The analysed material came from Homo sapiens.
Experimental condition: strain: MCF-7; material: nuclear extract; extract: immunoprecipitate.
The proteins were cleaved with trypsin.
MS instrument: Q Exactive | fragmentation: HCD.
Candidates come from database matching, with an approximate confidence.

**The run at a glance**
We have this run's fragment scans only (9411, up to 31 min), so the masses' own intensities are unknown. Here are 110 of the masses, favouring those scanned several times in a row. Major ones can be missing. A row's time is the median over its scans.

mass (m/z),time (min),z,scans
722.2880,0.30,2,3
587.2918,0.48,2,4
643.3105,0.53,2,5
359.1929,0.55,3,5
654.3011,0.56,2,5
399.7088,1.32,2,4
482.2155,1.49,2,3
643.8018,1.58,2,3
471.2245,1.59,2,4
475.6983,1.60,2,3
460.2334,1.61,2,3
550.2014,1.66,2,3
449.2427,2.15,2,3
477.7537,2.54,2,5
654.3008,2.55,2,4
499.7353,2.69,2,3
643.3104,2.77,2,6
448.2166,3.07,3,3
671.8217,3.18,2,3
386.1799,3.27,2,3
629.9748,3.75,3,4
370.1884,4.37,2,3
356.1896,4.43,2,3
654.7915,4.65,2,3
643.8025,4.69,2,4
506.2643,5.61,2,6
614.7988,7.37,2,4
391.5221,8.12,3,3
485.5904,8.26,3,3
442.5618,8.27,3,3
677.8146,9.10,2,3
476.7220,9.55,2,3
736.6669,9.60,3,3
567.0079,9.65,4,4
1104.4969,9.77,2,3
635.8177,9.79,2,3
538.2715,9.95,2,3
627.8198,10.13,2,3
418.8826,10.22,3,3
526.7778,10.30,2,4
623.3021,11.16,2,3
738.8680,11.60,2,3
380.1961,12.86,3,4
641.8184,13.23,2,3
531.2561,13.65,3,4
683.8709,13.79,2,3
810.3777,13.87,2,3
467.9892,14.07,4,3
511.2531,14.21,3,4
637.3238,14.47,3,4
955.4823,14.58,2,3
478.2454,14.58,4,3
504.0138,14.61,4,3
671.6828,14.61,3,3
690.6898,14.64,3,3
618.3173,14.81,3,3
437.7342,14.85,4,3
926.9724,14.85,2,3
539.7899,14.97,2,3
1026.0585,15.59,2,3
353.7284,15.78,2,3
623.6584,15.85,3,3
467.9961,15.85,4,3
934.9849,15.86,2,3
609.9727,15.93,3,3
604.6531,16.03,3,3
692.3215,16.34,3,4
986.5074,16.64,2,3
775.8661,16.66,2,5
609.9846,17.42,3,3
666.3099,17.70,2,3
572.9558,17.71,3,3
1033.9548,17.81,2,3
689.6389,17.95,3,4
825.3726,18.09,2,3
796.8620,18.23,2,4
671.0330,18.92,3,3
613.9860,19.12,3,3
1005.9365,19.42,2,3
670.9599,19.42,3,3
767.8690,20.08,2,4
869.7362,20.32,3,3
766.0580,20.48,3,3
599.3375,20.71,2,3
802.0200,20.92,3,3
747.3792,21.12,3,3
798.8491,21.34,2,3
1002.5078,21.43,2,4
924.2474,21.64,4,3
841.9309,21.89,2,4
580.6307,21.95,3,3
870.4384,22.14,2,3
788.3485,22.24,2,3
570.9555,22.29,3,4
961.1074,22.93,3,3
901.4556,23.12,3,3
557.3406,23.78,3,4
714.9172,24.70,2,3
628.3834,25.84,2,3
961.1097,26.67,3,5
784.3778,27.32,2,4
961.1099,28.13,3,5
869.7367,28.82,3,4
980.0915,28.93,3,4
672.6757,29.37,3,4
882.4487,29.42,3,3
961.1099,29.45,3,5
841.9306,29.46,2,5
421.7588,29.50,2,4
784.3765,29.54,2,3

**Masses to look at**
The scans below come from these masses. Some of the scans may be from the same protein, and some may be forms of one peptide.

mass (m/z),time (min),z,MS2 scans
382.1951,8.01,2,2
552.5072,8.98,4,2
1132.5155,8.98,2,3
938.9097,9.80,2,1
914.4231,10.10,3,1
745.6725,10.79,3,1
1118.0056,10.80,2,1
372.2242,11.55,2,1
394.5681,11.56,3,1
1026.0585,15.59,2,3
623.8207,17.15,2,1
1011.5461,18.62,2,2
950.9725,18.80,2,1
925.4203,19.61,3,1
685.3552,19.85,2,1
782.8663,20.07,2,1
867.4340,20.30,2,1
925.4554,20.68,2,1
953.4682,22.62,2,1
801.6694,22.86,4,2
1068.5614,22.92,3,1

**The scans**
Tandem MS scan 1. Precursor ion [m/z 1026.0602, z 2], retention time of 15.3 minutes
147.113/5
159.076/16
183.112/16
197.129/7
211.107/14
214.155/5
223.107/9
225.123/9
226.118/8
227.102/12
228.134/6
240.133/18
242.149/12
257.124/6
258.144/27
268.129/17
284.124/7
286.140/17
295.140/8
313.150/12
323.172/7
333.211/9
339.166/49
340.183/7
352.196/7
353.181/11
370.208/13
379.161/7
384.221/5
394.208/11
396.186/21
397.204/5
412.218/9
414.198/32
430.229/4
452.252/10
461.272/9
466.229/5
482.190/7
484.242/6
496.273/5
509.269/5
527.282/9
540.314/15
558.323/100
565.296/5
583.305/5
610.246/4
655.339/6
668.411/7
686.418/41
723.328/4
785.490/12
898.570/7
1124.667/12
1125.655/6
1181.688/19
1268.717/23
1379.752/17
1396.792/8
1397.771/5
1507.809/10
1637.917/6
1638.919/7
Best candidate: E[Carbamidomethyl]VQLQQSGPELVKPGASVK, tentative, 55% / [Carbamidomethyl]-EVQLQQSGPELVKPGASVK, doubtful, 15%
The doubt is over which residue is modified.
Marked peaks under the best match: y1 at 147.113, a1 at 159.076, int QL-28 at 214.155, int PGA at 226.118, int PE at 227.102, int VQ at 228.134, int QL at 242.149, int QQ at 257.124, a2 at 258.144, b2-18 at 268.129, int GPE at 284.124, b2 at 286.140, int PGAS at 313.150, y3 at 333.211, int PEL at 340.183, int QLQ at 370.208, b3-18 at 396.186, int PGASV at 412.218, b3 at 414.198, y5 at 461.272, b4-18 at 509.269, b4 at 527.282, y6-18 at 540.314, y6 at 558.323, b5 at 655.339, y7-18 at 668.411, y7 at 686.418, y8 at 785.490, y9 at 898.570, y11 at 1124.667, y12 at 1181.688, y13 at 1268.717, y14-17 at 1379.752, y15-17 at 1507.809, y16 at 1637.917, y16 13C at 1638.919

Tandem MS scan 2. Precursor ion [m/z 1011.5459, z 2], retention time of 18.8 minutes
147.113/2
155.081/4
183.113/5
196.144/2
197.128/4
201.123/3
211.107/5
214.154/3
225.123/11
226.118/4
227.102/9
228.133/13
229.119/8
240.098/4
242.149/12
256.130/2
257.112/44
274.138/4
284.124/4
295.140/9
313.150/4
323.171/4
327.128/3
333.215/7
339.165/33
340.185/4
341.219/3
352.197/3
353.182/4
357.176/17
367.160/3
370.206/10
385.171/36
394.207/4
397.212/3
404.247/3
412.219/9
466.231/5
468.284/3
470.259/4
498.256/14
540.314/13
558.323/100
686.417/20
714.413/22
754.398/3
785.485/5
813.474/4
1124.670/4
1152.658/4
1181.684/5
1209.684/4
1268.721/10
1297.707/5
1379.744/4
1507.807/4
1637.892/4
Best candidate: [Formyl]-EVQLQQSGPELVKPGASVK, fairly confident, 90%
Marked peaks: y1 at 147.113, int GP at 155.081, int QL-28 at 214.154, int PGA at 226.118, int PE at 227.102, int VQ at 228.133, a2 at 229.119, int QL at 242.149, b2 at 257.112, int GPE at 284.124, int PGAS at 313.150, y3 at 333.215, int PEL at 340.185, int VQL at 341.219, a3 at 357.176, b3-18 at 367.160, int QLQ at 370.206, b3 at 385.171, y4 at 404.247, int PGASV at 412.219, a4 at 470.259, b4 at 498.256, y6-18 at 540.314, y6 at 558.323, y7 at 686.417, y15-17^2 at 754.398, y8 at 785.485, y11 at 1124.670, y12 at 1181.684, y13 at 1268.721, y14-17 at 1379.744, y15-17 at 1507.807, y16 at 1637.892

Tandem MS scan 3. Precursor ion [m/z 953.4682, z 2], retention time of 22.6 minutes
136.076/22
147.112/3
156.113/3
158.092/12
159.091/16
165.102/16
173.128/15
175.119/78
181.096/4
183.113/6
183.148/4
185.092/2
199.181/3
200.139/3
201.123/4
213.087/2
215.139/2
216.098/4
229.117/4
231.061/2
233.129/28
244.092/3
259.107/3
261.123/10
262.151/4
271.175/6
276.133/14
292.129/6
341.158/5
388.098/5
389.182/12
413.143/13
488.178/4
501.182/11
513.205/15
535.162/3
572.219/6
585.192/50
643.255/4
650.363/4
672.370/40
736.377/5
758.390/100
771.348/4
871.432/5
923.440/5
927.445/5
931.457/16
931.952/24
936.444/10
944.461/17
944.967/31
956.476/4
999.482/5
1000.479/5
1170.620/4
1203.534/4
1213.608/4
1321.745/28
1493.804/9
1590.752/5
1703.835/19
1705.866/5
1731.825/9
Best candidate: not identified

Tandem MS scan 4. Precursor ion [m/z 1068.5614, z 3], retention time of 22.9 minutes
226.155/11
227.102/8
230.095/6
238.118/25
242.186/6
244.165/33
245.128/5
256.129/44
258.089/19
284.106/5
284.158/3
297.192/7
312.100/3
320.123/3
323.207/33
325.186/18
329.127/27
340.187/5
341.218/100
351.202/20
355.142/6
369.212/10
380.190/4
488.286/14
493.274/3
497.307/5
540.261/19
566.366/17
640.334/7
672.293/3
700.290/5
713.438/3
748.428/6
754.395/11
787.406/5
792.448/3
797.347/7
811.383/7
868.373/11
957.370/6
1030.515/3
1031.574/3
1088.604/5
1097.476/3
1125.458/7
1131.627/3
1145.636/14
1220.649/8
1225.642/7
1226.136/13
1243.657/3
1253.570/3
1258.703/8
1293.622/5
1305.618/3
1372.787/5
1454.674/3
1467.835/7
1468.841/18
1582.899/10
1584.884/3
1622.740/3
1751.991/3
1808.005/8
Best candidate: GPTIKPC[Carbamidomethyl]PPC[Carbamidomethyl]K[Carbamidomethyl]C[Carbamidomethyl]PAPNLLGGPSVFIFPPK, leaning, 65%
Marked peaks: y2-18 at 226.155, int PC[Carbamidomethyl]-28 at 230.095, b3-18 at 238.118, int IK at 242.186, y2 at 244.165, int FP at 245.128, b3 at 256.129, int PC[Carbamidomethyl] at 258.089, int PSV at 284.158, y3-18 at 323.207, int PNL at 325.186, int C[Carbamidomethyl]PA at 329.127, y3 at 341.218, b4-18 at 351.202, int PC[Carbamidomethyl]P at 355.142, b4 at 369.212, int PAPN at 380.190, y4 at 488.286, int PAPNL at 493.274, b5 at 497.307, int PPC[Carbamidomethyl]K[Carbamidomethyl] at 540.261, int PPC[Carbamidomethyl]K[Carbamidomethyl]C[Carbamidomethyl] at 700.290, y6 at 748.428, b7 at 754.395, b14^2 at 811.383, y9 at 1031.574, y10 at 1088.604, y11 at 1145.636, y22^2 at 1225.642, y22^2 13C at 1226.136, y12 at 1258.703, b11 at 1293.622, y14-18 at 1467.835, y14-17 at 1468.841, y15 at 1582.899

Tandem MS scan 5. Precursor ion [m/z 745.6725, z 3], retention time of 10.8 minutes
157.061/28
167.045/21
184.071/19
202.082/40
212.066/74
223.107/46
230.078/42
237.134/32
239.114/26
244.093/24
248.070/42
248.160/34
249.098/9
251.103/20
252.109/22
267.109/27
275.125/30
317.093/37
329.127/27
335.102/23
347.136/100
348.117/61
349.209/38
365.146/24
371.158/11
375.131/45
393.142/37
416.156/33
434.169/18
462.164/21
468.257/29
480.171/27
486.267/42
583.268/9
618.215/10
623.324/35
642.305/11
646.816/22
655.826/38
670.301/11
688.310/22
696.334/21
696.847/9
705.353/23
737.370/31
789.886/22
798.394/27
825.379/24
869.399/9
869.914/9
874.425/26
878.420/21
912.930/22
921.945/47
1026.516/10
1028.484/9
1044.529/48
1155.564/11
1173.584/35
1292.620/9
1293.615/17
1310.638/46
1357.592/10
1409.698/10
Best candidate: [Formyl]-NSYSC[Carbamidomethyl]SVVHEGLHNHHTTK, fairly confident, 90%
Marked peaks: a2 at 202.082, b2-18 at 212.066, int SY-28 at 223.107, b2 at 230.078, int VH at 237.134, int HT at 239.114, int SC[Carbamidomethyl] at 248.070, y2 at 248.160, int HE-18 at 249.098, int SY at 251.103, int HN at 252.109, int HE at 267.109, int HH at 275.125, int SC[Carbamidomethyl]S-18 at 317.093, int C[Carbamidomethyl]SV-18 at 329.127, int SC[Carbamidomethyl]S at 335.102, int C[Carbamidomethyl]SV at 347.136, y3 at 349.209, a3 at 365.146, b3-18 at 375.131, b3 at 393.142, int SC[Carbamidomethyl]SV at 434.169, b4-18 at 462.164, y4-18 at 468.257, b4 at 480.171, y4 at 486.267, y5 at 623.324, y11-18^2 at 646.816, y11^2 at 655.826, y12-17^2 at 696.847, y12^2 at 705.353, y6 at 737.370, y14-17^2 at 789.886, y14^2 at 798.394, y15-18^2 at 869.399, y15-17^2 at 869.914, y7 at 874.425, y15^2 at 878.420, y16-18^2 at 912.930, y16^2 at 921.945, y9-18 at 1026.516, y9 at 1044.529, y10-18 at 1155.564, y10 at 1173.584, y11-18 at 1292.620, y11-17 at 1293.615, y11 at 1310.638, y12 at 1409.698

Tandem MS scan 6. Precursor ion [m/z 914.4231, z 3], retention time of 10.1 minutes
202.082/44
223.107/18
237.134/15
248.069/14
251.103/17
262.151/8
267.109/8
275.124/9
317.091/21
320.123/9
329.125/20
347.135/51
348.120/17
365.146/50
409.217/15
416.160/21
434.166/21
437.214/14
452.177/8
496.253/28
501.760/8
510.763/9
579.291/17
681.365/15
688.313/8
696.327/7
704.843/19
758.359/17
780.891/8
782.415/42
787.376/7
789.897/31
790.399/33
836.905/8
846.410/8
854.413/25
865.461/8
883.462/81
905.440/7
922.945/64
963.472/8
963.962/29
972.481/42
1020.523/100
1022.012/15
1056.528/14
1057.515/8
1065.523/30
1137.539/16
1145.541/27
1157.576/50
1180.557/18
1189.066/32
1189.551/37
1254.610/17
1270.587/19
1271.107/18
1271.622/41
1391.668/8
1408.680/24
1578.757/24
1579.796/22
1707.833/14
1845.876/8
Best candidate: NSYSC[Carbamidomethyl]SVVHEGLHNHHTTK[Carbamidomethyl]SFSR, fairly confident, 90%
Marked peaks: b2 at 202.082, int SY-28 at 223.107, int VH at 237.134, int SC[Carbamidomethyl] at 248.069, int SY at 251.103, y2 at 262.151, int HE at 267.109, int HH at 275.124, b3-18 at 347.135, b3-17 at 348.120, b3 at 365.146, y3 at 409.217, b4-18 at 434.166, int HEGL at 437.214, b4 at 452.177, y4 at 496.253, y8-18^2 at 501.760, y8^2 at 510.763, y9^2 at 579.291, y5 at 681.365, y11-17^2 at 696.327, y11^2 at 704.843, y13-18^2 at 780.891, y6 at 782.415, y13^2 at 789.897, y13^2 13C at 790.399, y14^2 at 854.413, y7-18 at 865.461, y7 at 883.462, y15^2 at 922.945, y16-18^2 at 963.472, y16-17^2 at 963.962, y16^2 at 972.481, y8 at 1020.523, y17^2 at 1022.012, y18-18^2 at 1056.528, y18^2 at 1065.523, y19^2 at 1145.541, y9 at 1157.576, y20-17^2 at 1180.557, y20^2 at 1189.066, y10-17 at 1254.610, y21^2 at 1270.587, y10 at 1271.622, y11-17 at 1391.668, y11 at 1408.680, y14 at 1707.833

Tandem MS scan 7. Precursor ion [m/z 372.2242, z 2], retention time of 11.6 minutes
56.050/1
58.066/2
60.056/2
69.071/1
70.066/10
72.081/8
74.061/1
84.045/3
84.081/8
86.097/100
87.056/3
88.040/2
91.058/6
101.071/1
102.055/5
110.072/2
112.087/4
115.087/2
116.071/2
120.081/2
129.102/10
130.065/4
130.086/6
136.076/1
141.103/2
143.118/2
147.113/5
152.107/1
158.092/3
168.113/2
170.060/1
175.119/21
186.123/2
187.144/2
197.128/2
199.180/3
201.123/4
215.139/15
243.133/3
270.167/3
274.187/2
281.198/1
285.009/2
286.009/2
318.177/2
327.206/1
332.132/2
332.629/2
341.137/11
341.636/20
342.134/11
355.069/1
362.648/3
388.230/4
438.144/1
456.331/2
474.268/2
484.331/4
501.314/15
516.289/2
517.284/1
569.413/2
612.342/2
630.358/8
Best candidate: IELGGVR, fairly confident, 95%
Source protein: Dynein axonemal heavy chain 17 (DNAH17, Q9UFH2)
Marked peaks: immonium V at 72.081, immonium E-18 at 84.045, immonium L/I at 86.097, immonium E at 102.055, immonium R-17 at 112.087, y1-17 at 158.092, y1 at 175.119, a2 at 215.139, b2 at 243.133, y2 at 274.187, y4 at 388.230, y5 at 501.314, y6-18 at 612.342, y6 at 630.358

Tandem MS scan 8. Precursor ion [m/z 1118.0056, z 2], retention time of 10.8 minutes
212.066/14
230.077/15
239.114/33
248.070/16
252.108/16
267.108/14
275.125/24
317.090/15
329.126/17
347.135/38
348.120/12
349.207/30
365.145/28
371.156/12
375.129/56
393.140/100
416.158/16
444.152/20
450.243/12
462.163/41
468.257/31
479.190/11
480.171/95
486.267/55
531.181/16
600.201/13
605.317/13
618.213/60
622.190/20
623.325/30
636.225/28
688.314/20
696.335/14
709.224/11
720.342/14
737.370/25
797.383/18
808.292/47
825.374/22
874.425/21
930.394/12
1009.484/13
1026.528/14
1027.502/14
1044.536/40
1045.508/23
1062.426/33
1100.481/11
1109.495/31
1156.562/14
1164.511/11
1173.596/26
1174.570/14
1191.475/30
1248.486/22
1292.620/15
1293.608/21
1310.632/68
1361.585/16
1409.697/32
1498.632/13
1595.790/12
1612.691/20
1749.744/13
Same neutral mass as scan 5, in a different charge state and at about the same time. Shared peaks include scan 5's y3, y4, y5, y6, y7, y9, y11 and y12.
Best candidate: [Formyl]-NSYSC[Carbamidomethyl]SVVHEGLHNHHTTK, fairly confident, 90%
Marked peaks: b2-18 at 212.066, b2 at 230.077, int HT at 239.114, int SC[Carbamidomethyl] at 248.070, int HN at 252.108, int HE at 267.108, int HH at 275.125, int C[Carbamidomethyl]SV-18 at 329.126, int C[Carbamidomethyl]SV at 347.135, y3 at 349.207, a3 at 365.145, b3-18 at 375.129, b3 at 393.140, b4-18 at 462.163, y4-18 at 468.257, b4 at 480.171, y4 at 486.267, y5-18 at 605.317, b5-18 at 622.190, y5 at 623.325, b6-18 at 709.224, y6-17 at 720.342, y6 at 737.370, b7-18 at 808.292, y7 at 874.425, y9-18 at 1026.528, y9-17 at 1027.502, y9 at 1044.536, b9 at 1062.426, precursor-17^2 at 1109.495, y10-17 at 1156.562, b10 at 1191.475, b11 at 1248.486, y11-18 at 1292.620, y11-17 at 1293.608, y11 at 1310.632, b12 at 1361.585, y12 at 1409.697, b13 at 1498.632, y14 at 1595.790, b14 at 1612.691, b15 at 1749.744

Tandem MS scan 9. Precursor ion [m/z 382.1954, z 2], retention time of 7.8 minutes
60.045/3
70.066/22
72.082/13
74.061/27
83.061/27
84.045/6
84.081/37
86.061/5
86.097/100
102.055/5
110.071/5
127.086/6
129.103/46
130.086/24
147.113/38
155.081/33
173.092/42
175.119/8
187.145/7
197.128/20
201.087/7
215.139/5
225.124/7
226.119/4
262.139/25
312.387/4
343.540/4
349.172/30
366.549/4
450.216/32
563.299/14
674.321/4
Best candidate: AELTSDK, fairly confident, 95%
Source protein: Syndecan-2 (SDC2, P34741)
Marked peaks: immonium S at 60.045, immonium T at 74.061, immonium E-18 at 84.045, immonium K-17 at 84.081, immonium L/I at 86.097, immonium E at 102.055, y1-18 at 129.103, y1-17 at 130.086, y1 at 147.113, a2 at 173.092, int LT-28 at 187.145, int LT-18 at 197.128, b2 at 201.087, int LT at 215.139, y2 at 262.139, y3 at 349.172, y4 at 450.216, y5 at 563.299

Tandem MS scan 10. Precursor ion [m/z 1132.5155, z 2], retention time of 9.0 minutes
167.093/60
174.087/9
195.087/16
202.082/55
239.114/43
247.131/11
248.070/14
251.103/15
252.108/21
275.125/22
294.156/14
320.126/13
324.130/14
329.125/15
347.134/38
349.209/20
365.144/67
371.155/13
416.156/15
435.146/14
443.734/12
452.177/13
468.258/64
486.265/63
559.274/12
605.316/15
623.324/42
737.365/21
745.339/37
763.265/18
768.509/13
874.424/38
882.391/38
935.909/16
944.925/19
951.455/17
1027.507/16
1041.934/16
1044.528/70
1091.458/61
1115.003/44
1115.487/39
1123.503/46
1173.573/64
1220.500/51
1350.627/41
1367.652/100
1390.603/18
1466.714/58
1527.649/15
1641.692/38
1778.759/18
Relative to scan 8, the neutral mass is about 29.02 Da heavier. Recurring here: that scan's y3, y4, y5, y6, y7 and y9. Moved by the same mass: scan 8's b9 to 1091.458, b10 to 1220.500, b12 to 1390.603, b13 to 1527.649, b14 to 1641.692.
Best candidate: NSYSC[Carbamidomethyl]SVVH[Carbamidomethyl]EGLHNHHTTK, fairly confident, 90%
Marked peaks: a2 at 174.087, b2 at 202.082, int HT at 239.114, int HH-28 at 247.131, int SC[Carbamidomethyl] at 248.070, int SY at 251.103, int HN at 252.108, int HH at 275.125, int VH[Carbamidomethyl] at 294.156, int H[Carbamidomethyl]E at 324.130, b3-18 at 347.134, y3 at 349.209, b3 at 365.144, b4-17 at 435.146, b4 at 452.177, y4-18 at 468.258, y4 at 486.265, y5-18 at 605.316, y5 at 623.324, y6 at 737.365, y7 at 874.424, y9-17 at 1027.507, y9 at 1044.528, b9 at 1091.458, precursor-18^2 at 1123.503, y10 at 1173.573, b10 at 1220.500, y11-17 at 1350.627, y11 at 1367.652, b12 at 1390.603, y12 at 1466.714, b13 at 1527.649, b14 at 1641.692, b15 at 1778.759

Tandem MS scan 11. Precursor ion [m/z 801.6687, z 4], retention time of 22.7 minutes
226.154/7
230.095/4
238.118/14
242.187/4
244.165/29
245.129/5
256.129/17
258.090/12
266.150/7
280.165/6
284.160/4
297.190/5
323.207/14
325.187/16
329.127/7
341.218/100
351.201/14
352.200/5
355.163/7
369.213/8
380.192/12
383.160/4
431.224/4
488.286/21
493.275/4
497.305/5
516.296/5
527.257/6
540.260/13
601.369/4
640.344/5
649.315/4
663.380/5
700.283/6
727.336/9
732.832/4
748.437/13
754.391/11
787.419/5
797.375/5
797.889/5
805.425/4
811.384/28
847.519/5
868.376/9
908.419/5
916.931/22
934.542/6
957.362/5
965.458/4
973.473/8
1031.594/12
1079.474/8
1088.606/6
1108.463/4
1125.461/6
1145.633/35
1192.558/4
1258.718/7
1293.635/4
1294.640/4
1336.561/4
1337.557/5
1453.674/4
Best candidate: GPTIKPC[Carbamidomethyl]PPC[Carbamidomethyl]K[Carbamidomethyl]C[Carbamidomethyl]PAPNLLGGPSVFIFPPK, leaning, 70%
Marked peaks: y2-18 at 226.154, int PC[Carbamidomethyl]-28 at 230.095, b3-18 at 238.118, int IK at 242.187, y2 at 244.165, int FP at 245.129, b3 at 256.129, int PC[Carbamidomethyl] at 258.090, int PAP at 266.150, int PSV at 284.160, y3-18 at 323.207, int PNL at 325.187, int C[Carbamidomethyl]PA at 329.127, y3 at 341.218, b4-18 at 351.201, b4 at 369.213, int PAPN at 380.192, y4 at 488.286, int PAPNL at 493.275, b5 at 497.305, y9^2 at 516.296, int PPC[Carbamidomethyl]K[Carbamidomethyl] at 540.260, y5 at 601.369, b17^3 at 649.315, b12^2 at 727.336, y6 at 748.437, b7 at 754.391, b14^2 at 811.384, b16-17^2 at 908.419, b16^2 at 916.931, y8 at 934.542, b17^2 at 973.473, y9 at 1031.594, y10 at 1088.606, y11 at 1145.633, y12 at 1258.718, b11 at 1293.635, b11 13C at 1294.640, b12 at 1453.674

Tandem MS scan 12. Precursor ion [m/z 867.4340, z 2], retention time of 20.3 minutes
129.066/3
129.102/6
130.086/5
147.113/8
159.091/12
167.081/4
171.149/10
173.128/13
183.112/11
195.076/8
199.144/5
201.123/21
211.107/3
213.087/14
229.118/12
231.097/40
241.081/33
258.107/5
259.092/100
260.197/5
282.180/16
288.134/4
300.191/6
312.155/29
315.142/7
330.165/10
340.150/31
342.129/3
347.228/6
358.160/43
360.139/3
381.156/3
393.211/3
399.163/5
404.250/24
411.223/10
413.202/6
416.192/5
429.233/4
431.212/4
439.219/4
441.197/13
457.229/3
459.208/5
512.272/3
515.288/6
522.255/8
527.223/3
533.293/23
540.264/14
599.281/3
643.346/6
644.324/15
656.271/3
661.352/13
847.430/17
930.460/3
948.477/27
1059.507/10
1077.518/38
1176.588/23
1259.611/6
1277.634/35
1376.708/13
Best candidate: EEVVTVETWQEGSLK, confident, 99%
Source protein: Glutathione S-transferase P (GSTP1, P09211)
Marked peaks: y1-18 at 129.102, y1-17 at 130.086, y1 at 147.113, immonium W at 159.091, int VV-28 at 171.149, int VT-28 at 173.128, int VT-18 at 183.112, int VV at 199.144, int VT at 201.123, int EV-18 at 211.107, int EV at 229.118, a2 at 231.097, b2-18 at 241.081, int QE at 258.107, b2 at 259.092, y2 at 260.197, int VVT-18 at 282.180, int TW at 288.134, int VVT at 300.191, a3 at 330.165, b3-18 at 340.150, y3 at 347.228, b3 at 358.160, y4 at 404.250, int TWQ at 416.192, a4 at 429.233, int TVET at 431.212, b4-18 at 439.219, b4 at 457.229, y5 at 533.293, b5-18 at 540.264, y6-18 at 643.346, y6-17 at 644.324, y6 at 661.352, y7 at 847.430, y8-18 at 930.460, y8 at 948.477, y9-18 at 1059.507, y9 at 1077.518, y10 at 1176.588, y11 at 1277.634, y12 at 1376.708

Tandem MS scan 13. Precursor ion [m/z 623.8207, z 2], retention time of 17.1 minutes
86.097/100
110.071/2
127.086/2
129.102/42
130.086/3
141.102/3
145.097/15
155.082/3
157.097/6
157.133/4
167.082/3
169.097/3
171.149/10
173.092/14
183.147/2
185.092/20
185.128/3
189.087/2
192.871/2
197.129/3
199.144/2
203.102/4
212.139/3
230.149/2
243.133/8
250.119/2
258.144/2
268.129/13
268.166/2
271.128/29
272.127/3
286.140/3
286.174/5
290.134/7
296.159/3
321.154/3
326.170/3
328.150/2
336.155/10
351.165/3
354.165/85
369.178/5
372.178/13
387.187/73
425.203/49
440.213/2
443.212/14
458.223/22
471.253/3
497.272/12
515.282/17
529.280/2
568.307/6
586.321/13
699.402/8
Best candidate: [Carbamidomethyl]-VTEAEIVPM[Oxidation]GK, fairly confident, 90%
Source protein: Filamin-B (FLNB, O75369)
Marked peaks: immonium L/I at 86.097, a1 at 129.102, y1-17 at 130.086, b1 at 157.097, a2 at 230.149, b2 at 258.144, y3 at 351.165, b3-18 at 369.178, b3 at 387.187, b4-18 at 440.213, int EAEI at 443.212, b4 at 458.223

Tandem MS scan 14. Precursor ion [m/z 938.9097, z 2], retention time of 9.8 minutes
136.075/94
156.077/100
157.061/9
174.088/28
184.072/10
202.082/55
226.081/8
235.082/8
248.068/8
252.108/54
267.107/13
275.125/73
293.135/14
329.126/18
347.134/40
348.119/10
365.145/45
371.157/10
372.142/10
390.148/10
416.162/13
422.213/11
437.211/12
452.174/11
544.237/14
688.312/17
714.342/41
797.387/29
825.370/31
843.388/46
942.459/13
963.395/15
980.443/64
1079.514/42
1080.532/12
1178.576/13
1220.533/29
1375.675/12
Compared with scan 10, the neutral mass is about 387.21 Da lighter. The peaks in common include that scan's b2, b3 and b4. Shifted by that mass: that scan's y11 to 980.443 (y8 here), y12 to 1079.514 (y9 here).
Best candidate: NSYSC[Carbamidomethyl]SVVHEGLHNHH, confident, 99%
Marked peaks: immonium Y at 136.075, y1 at 156.077, a2 at 174.088, b2-18 at 184.072, b2 at 202.082, int SC[Carbamidomethyl] at 248.068, int HN at 252.108, int HE at 267.107, y2-18 at 275.125, y2 at 293.135, b3-18 at 347.134, b3-17 at 348.119, b3 at 365.145, y3-17 at 390.148, int GLHN at 422.213, int HEGL at 437.211, b4 at 452.174, y4 at 544.237, y6 at 714.342, y7-18 at 825.370, y7 at 843.388, y8 at 980.443, y9 at 1079.514, y10 at 1178.576

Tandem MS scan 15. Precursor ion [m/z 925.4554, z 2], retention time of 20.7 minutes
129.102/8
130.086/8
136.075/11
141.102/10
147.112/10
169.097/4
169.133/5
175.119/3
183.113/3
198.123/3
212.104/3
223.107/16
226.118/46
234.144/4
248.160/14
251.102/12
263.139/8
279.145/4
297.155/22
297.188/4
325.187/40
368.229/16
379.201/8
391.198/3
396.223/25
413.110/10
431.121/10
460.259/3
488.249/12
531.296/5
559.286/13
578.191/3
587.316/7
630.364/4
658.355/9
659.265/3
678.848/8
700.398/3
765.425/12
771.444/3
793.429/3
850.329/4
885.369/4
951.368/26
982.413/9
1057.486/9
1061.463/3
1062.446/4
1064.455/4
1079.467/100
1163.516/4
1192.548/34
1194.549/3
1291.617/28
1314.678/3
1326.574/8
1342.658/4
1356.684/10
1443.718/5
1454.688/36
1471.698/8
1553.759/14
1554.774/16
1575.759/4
Best candidate: APQVYVLPPPEEEMTK with a sodium ion in place of a proton (+21.982 Da); the site is not settled, fairly confident, 90%
Marked peaks: y1-18 at 129.102, y1-17 at 130.086, immonium Y at 136.075, a2 at 141.102, y1 at 147.112, b2 at 169.097, int PQ-28 at 198.123, int PQ at 226.118, y2 at 248.160, int VY at 263.139, b3-18 at 279.145, b3 at 297.155, int PQV at 325.187, a4 at 368.229, y3 at 379.201, int QVY at 391.198, b4 at 396.223, int PQVY at 488.249, b5 at 559.286, int PQVYV at 587.316, a6 at 630.364, b6 at 658.355, y5 at 659.265, int PQVYVL at 700.398, b7 at 771.444, y7 at 885.369, y8 at 982.413, y9-18 at 1061.463, y9-17 at 1062.446, y9 at 1079.467, y10 at 1192.548, y11 at 1291.617, b12 at 1342.658, a13 at 1443.718, y12 at 1454.688, b13 at 1471.698, y13 at 1553.759, y13 13C at 1554.774

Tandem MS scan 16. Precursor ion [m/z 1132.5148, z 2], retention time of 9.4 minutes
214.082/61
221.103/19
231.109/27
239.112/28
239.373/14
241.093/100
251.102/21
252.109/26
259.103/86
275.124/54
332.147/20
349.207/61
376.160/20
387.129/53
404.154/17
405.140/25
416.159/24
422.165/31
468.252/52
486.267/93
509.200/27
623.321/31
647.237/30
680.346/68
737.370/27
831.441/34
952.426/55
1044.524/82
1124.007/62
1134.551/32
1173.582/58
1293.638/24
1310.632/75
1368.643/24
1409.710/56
Same precursor as scan 10 and at about the same time. A modification may sit on another residue here, which would move the fragments between the two sites. The peaks in common include scan 10's y3, y4, y5, y6, y9 and y10.
Best candidate: [Carbamidomethyl]-NSYSC[Carbamidomethyl]SVVHEGLHNHHTTK, leaning, 75%
Marked peaks: int HT-18 at 221.103, a2 at 231.109, int HT at 239.112, b2-18 at 241.093, int SY at 251.102, int HN at 252.109, b2 at 259.103, int HH at 275.124, y3 at 349.207, b3-18 at 404.154, b3-17 at 405.140, b3 at 422.165, y4-18 at 468.252, y4 at 486.267, b4 at 509.200, y5 at 623.321, y6 at 737.370, y9 at 1044.524, precursor-17^2 at 1124.007, y10 at 1173.582, y11 at 1310.632, y12 at 1409.710

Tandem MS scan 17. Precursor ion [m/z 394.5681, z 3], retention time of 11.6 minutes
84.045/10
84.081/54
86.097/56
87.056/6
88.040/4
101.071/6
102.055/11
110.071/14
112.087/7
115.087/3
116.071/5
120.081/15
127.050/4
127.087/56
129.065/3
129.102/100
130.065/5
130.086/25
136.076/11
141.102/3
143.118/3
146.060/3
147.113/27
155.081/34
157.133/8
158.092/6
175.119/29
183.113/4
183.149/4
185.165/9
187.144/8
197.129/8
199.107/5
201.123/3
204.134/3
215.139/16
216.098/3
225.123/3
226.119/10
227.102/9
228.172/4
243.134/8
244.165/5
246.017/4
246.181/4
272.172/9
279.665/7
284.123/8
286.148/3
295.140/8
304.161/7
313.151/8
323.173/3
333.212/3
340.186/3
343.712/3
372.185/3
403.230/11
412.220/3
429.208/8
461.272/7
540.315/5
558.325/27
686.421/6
Against scan 2, the neutral mass is about 840.39 Da lighter. Shared peaks include that scan's y1, y3, y6 and y7.
Best candidate: GPELVKPGASVK, confident, 99%
Marked peaks: immonium E-18 at 84.045, immonium K-17 at 84.081, immonium L/I at 86.097, immonium E at 102.055, a2 at 127.087, y1-18 at 129.102, y1-17 at 130.086, y1 at 147.113, b2 at 155.081, int GAS at 216.098, int PGA at 226.119, y2-18 at 228.172, y2 at 246.181, y6^2 at 279.665, b3 at 284.123, int PGAS at 313.151, y3 at 333.212, int PEL at 340.186, y7^2 at 343.712, int PGASV at 412.220, y5 at 461.272, y6-18 at 540.315, y6 at 558.325, y7 at 686.421

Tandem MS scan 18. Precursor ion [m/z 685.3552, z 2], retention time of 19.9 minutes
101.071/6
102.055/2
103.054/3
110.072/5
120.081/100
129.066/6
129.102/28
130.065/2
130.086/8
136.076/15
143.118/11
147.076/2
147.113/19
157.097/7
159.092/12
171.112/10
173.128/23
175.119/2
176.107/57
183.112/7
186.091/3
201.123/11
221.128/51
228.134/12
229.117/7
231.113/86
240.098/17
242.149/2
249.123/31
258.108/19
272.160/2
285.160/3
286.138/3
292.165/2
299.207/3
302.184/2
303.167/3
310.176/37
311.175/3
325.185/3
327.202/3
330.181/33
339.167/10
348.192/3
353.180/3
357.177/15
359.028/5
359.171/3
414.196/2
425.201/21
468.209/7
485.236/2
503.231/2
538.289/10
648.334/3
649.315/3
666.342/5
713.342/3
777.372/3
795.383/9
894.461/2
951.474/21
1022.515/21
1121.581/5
Best candidate: TFVQE[Carbamidomethyl]LERYK, doubtful, 20% / TFVQELE[Carbamidomethyl]RYK, doubtful, 20%
The doubt is over which residue is modified.
Source protein: Unconventional myosin-XVIIIa (MYO18A, Q92614), if the peptide is right
Marked peaks under the best match: immonium Q at 101.071, immonium E at 102.055, immonium F at 120.081, y1-18 at 129.102, y1-17 at 130.086, immonium Y at 136.076, y1 at 147.113, a2 at 221.128, int VQ at 228.134, b2-18 at 231.113, b2 at 249.123, y2-18 at 292.165, y2 at 310.176, b3-18 at 330.181, b3 at 348.192, int VQE[Carbamidomethyl] at 414.196, y6 at 894.461

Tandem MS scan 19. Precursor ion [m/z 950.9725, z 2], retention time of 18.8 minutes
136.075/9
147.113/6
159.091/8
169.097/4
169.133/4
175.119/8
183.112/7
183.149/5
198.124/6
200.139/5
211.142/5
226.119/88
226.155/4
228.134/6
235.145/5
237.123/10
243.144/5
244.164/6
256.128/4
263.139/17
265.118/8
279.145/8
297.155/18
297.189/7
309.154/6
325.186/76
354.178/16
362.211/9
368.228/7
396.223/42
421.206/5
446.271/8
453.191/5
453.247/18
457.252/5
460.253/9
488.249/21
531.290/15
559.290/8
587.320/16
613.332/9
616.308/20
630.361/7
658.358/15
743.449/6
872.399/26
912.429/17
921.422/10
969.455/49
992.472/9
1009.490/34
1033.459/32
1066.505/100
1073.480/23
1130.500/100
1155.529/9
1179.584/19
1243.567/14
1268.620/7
Best candidate: APQVYVLPPPEEE[Carbamidomethyl]M[Oxidation]TK, doubtful, 25% / APQVYVLPPPEE[Carbamidomethyl]EM[Oxidation]TK, doubtful, 25% / APQVYVLPPPE[Carbamidomethyl]EEM[Oxidation]TK, doubtful, 20%
The doubt is over which residue is modified.
Marked peaks under the best match: immonium Y at 136.075, y1 at 147.113, b2 at 169.097, b3-18 at 279.145, b3 at 297.155, int PQV at 325.186, a4 at 368.228, b4 at 396.223, int PPPE at 421.206, int PQVY at 488.249, a5 at 531.290, b5 at 559.290, int PQVYV at 587.320, a6 at 630.361, b6 at 658.358, y7-64 at 872.399, y8-64 at 969.455, y8 at 1033.459, y9-64 at 1066.505, y9 at 1130.500, y10-64 at 1179.584, y10 at 1243.567

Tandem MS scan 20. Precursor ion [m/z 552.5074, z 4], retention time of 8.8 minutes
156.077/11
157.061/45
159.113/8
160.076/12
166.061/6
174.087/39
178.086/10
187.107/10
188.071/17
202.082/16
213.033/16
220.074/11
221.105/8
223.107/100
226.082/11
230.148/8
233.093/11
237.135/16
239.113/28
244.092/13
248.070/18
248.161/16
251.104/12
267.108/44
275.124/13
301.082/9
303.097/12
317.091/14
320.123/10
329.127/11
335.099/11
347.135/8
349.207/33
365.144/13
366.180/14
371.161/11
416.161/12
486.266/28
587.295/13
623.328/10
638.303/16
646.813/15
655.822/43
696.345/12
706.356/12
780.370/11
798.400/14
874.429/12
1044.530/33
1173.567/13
Compared with scan 10, this peptide measures about 57.02 Da lighter. Recurring here: scan 10's b2, b3, y3, y4, y5, y7, y9 and y10.
Best candidate: NSYSC[Carbamidomethyl]SVVHEGLHNHHTTK, confident, 99%
Marked peaks: a2 at 174.087, b2 at 202.082, y2-18 at 230.148, y2 at 248.161, int SC[Carbamidomethyl]S-18 at 317.091, int SC[Carbamidomethyl]S at 335.099, b3-18 at 347.135, y3 at 349.207, b3 at 365.144, y4 at 486.266, y10^2 at 587.295, y5 at 623.328, y11-18^2 at 646.813, y11^2 at 655.822, y12-18^2 at 696.345, y14^2 at 798.400, y7 at 874.429, y9 at 1044.530, y10 at 1173.567

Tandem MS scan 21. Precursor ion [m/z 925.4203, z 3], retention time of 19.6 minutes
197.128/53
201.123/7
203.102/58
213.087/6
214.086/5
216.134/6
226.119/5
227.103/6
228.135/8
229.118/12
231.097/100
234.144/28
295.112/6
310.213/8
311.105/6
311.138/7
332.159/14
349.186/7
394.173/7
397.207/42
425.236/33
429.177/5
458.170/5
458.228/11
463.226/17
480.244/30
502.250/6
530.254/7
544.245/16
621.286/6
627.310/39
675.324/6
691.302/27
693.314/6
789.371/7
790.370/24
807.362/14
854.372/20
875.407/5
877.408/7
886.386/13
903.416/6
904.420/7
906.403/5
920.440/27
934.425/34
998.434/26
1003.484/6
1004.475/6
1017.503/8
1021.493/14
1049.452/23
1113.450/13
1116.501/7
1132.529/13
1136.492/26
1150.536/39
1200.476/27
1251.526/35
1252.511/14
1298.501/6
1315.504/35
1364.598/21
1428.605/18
Best candidate: TELNYK[Carbamidomethyl]NTEPVLDSDGSYFM[Oxidation]YSK, leaning, 75%
Marked peaks: int PV at 197.128, int LD-28 at 201.123, a2 at 203.102, b2-18 at 213.087, y2-18 at 216.134, int EP at 227.103, int LN at 228.135, int LD at 229.118, b2 at 231.097, y2 at 234.144, int FM[Oxidation] at 295.112, int PVL at 310.213, int M[Oxidation]Y at 311.105, int YF at 311.138, int YK[Carbamidomethyl] at 349.186, y3 at 397.207, int PVLD at 425.236, int YFM[Oxidation] at 458.170, b4 at 458.228, int NYK[Carbamidomethyl] at 463.226, y4-64 at 480.244, b8-18^2 at 502.250, int K[Carbamidomethyl]NTE at 530.254, y4 at 544.245, b5 at 621.286, y5-64 at 627.310, y5 at 691.302, b6-17 at 789.371, y6-64 at 790.370, y6 at 854.372, y7-64 at 877.408, b7-17 at 903.416, b7 at 920.440, y8-64 at 934.425, y8 at 998.434, b8-18 at 1003.484, b8-17 at 1004.475, b8 at 1021.493, y9-64 at 1049.452, y9 at 1113.450, b9-18 at 1132.529, y10-64 at 1136.492, b9 at 1150.536, y10 at 1200.476, y11-17 at 1298.501, y11 at 1315.504, y12-64 at 1364.598, y12 at 1428.605

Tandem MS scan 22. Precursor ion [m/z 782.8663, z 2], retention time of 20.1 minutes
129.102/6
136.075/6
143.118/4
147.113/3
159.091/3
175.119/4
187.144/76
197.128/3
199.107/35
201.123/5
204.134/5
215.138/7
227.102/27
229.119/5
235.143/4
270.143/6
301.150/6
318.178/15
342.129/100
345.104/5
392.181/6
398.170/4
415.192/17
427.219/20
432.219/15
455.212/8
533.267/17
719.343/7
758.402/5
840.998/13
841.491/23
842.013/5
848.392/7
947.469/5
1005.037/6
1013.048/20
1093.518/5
Best candidate: PEDIYVEWTNNGK, confident, 99%
Marked peaks: y1-18 at 129.102, immonium Y at 136.075, y1 at 147.113, immonium W at 159.091, a2 at 199.107, int DI-28 at 201.123, y2 at 204.134, b2 at 227.102, int DI at 229.119, y3-17 at 301.150, y3 at 318.178, b3 at 342.129, int DIY at 392.181, y4-17 at 415.192, a4 at 427.219, y4 at 432.219, b4 at 455.212, y5 at 533.267, y6 at 719.343, y7 at 848.392

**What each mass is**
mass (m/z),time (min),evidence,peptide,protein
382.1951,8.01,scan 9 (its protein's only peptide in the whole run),AELTSDK,SDC2 (rests on one peptide)
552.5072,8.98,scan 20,NSYSC[Carbamidomethyl]SVVHEGLHNHHTTK,-
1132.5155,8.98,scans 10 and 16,NSYSC[Carbamidomethyl]SVVH[Carbamidomethyl]EGLHNHHTTK,-
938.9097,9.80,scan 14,NSYSC[Carbamidomethyl]SVVHEGLHNHH,-
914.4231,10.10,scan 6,NSYSC[Carbamidomethyl]SVVHEGLHNHHTTK[Carbamidomethyl]SFSR,-
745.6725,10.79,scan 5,[Formyl]-NSYSC[Carbamidomethyl]SVVHEGLHNHHTTK,-
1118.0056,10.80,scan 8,[Formyl]-NSYSC[Carbamidomethyl]SVVHEGLHNHHTTK,-
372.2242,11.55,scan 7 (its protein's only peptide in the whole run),IELGGVR,DNAH17 (rests on one peptide)
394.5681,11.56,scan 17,GPELVKPGASVK,-
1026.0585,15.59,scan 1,E[Carbamidomethyl]VQLQQSGPELVKPGASVK (uncertain),-
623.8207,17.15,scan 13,[Carbamidomethyl]-VTEAEIVPM[Oxidation]GK,FLNB
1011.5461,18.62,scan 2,[Formyl]-EVQLQQSGPELVKPGASVK,-
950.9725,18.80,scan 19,APQVYVLPPPEEE[Carbamidomethyl]M[Oxidation]TK (only a guess),-
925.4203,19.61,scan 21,TELNYK[Carbamidomethyl]NTEPVLDSDGSYFM[Oxidation]YSK (uncertain),-
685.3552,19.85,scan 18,TFVQE[Carbamidomethyl]LERYK (only a guess),"MYO18A, if the peptide is right"
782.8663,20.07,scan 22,PEDIYVEWTNNGK,-
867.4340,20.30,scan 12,EEVVTVETWQEGSLK,GSTP1
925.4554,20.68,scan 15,"APQVYVLPPPEEEMTK plus a sodium ion in place of a proton (+21.982 Da), site not determined",-
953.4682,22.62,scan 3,unassigned,-
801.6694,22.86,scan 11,GPTIKPC[Carbamidomethyl]PPC[Carbamidomethyl]K[Carbamidomethyl]C[Carbamidomethyl]PAPNLLGGPSVFIFPPK (uncertain),-
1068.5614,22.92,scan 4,GPTIKPC[Carbamidomethyl]PPC[Carbamidomethyl]K[Carbamidomethyl]C[Carbamidomethyl]PAPNLLGGPSVFIFPPK (uncertain),-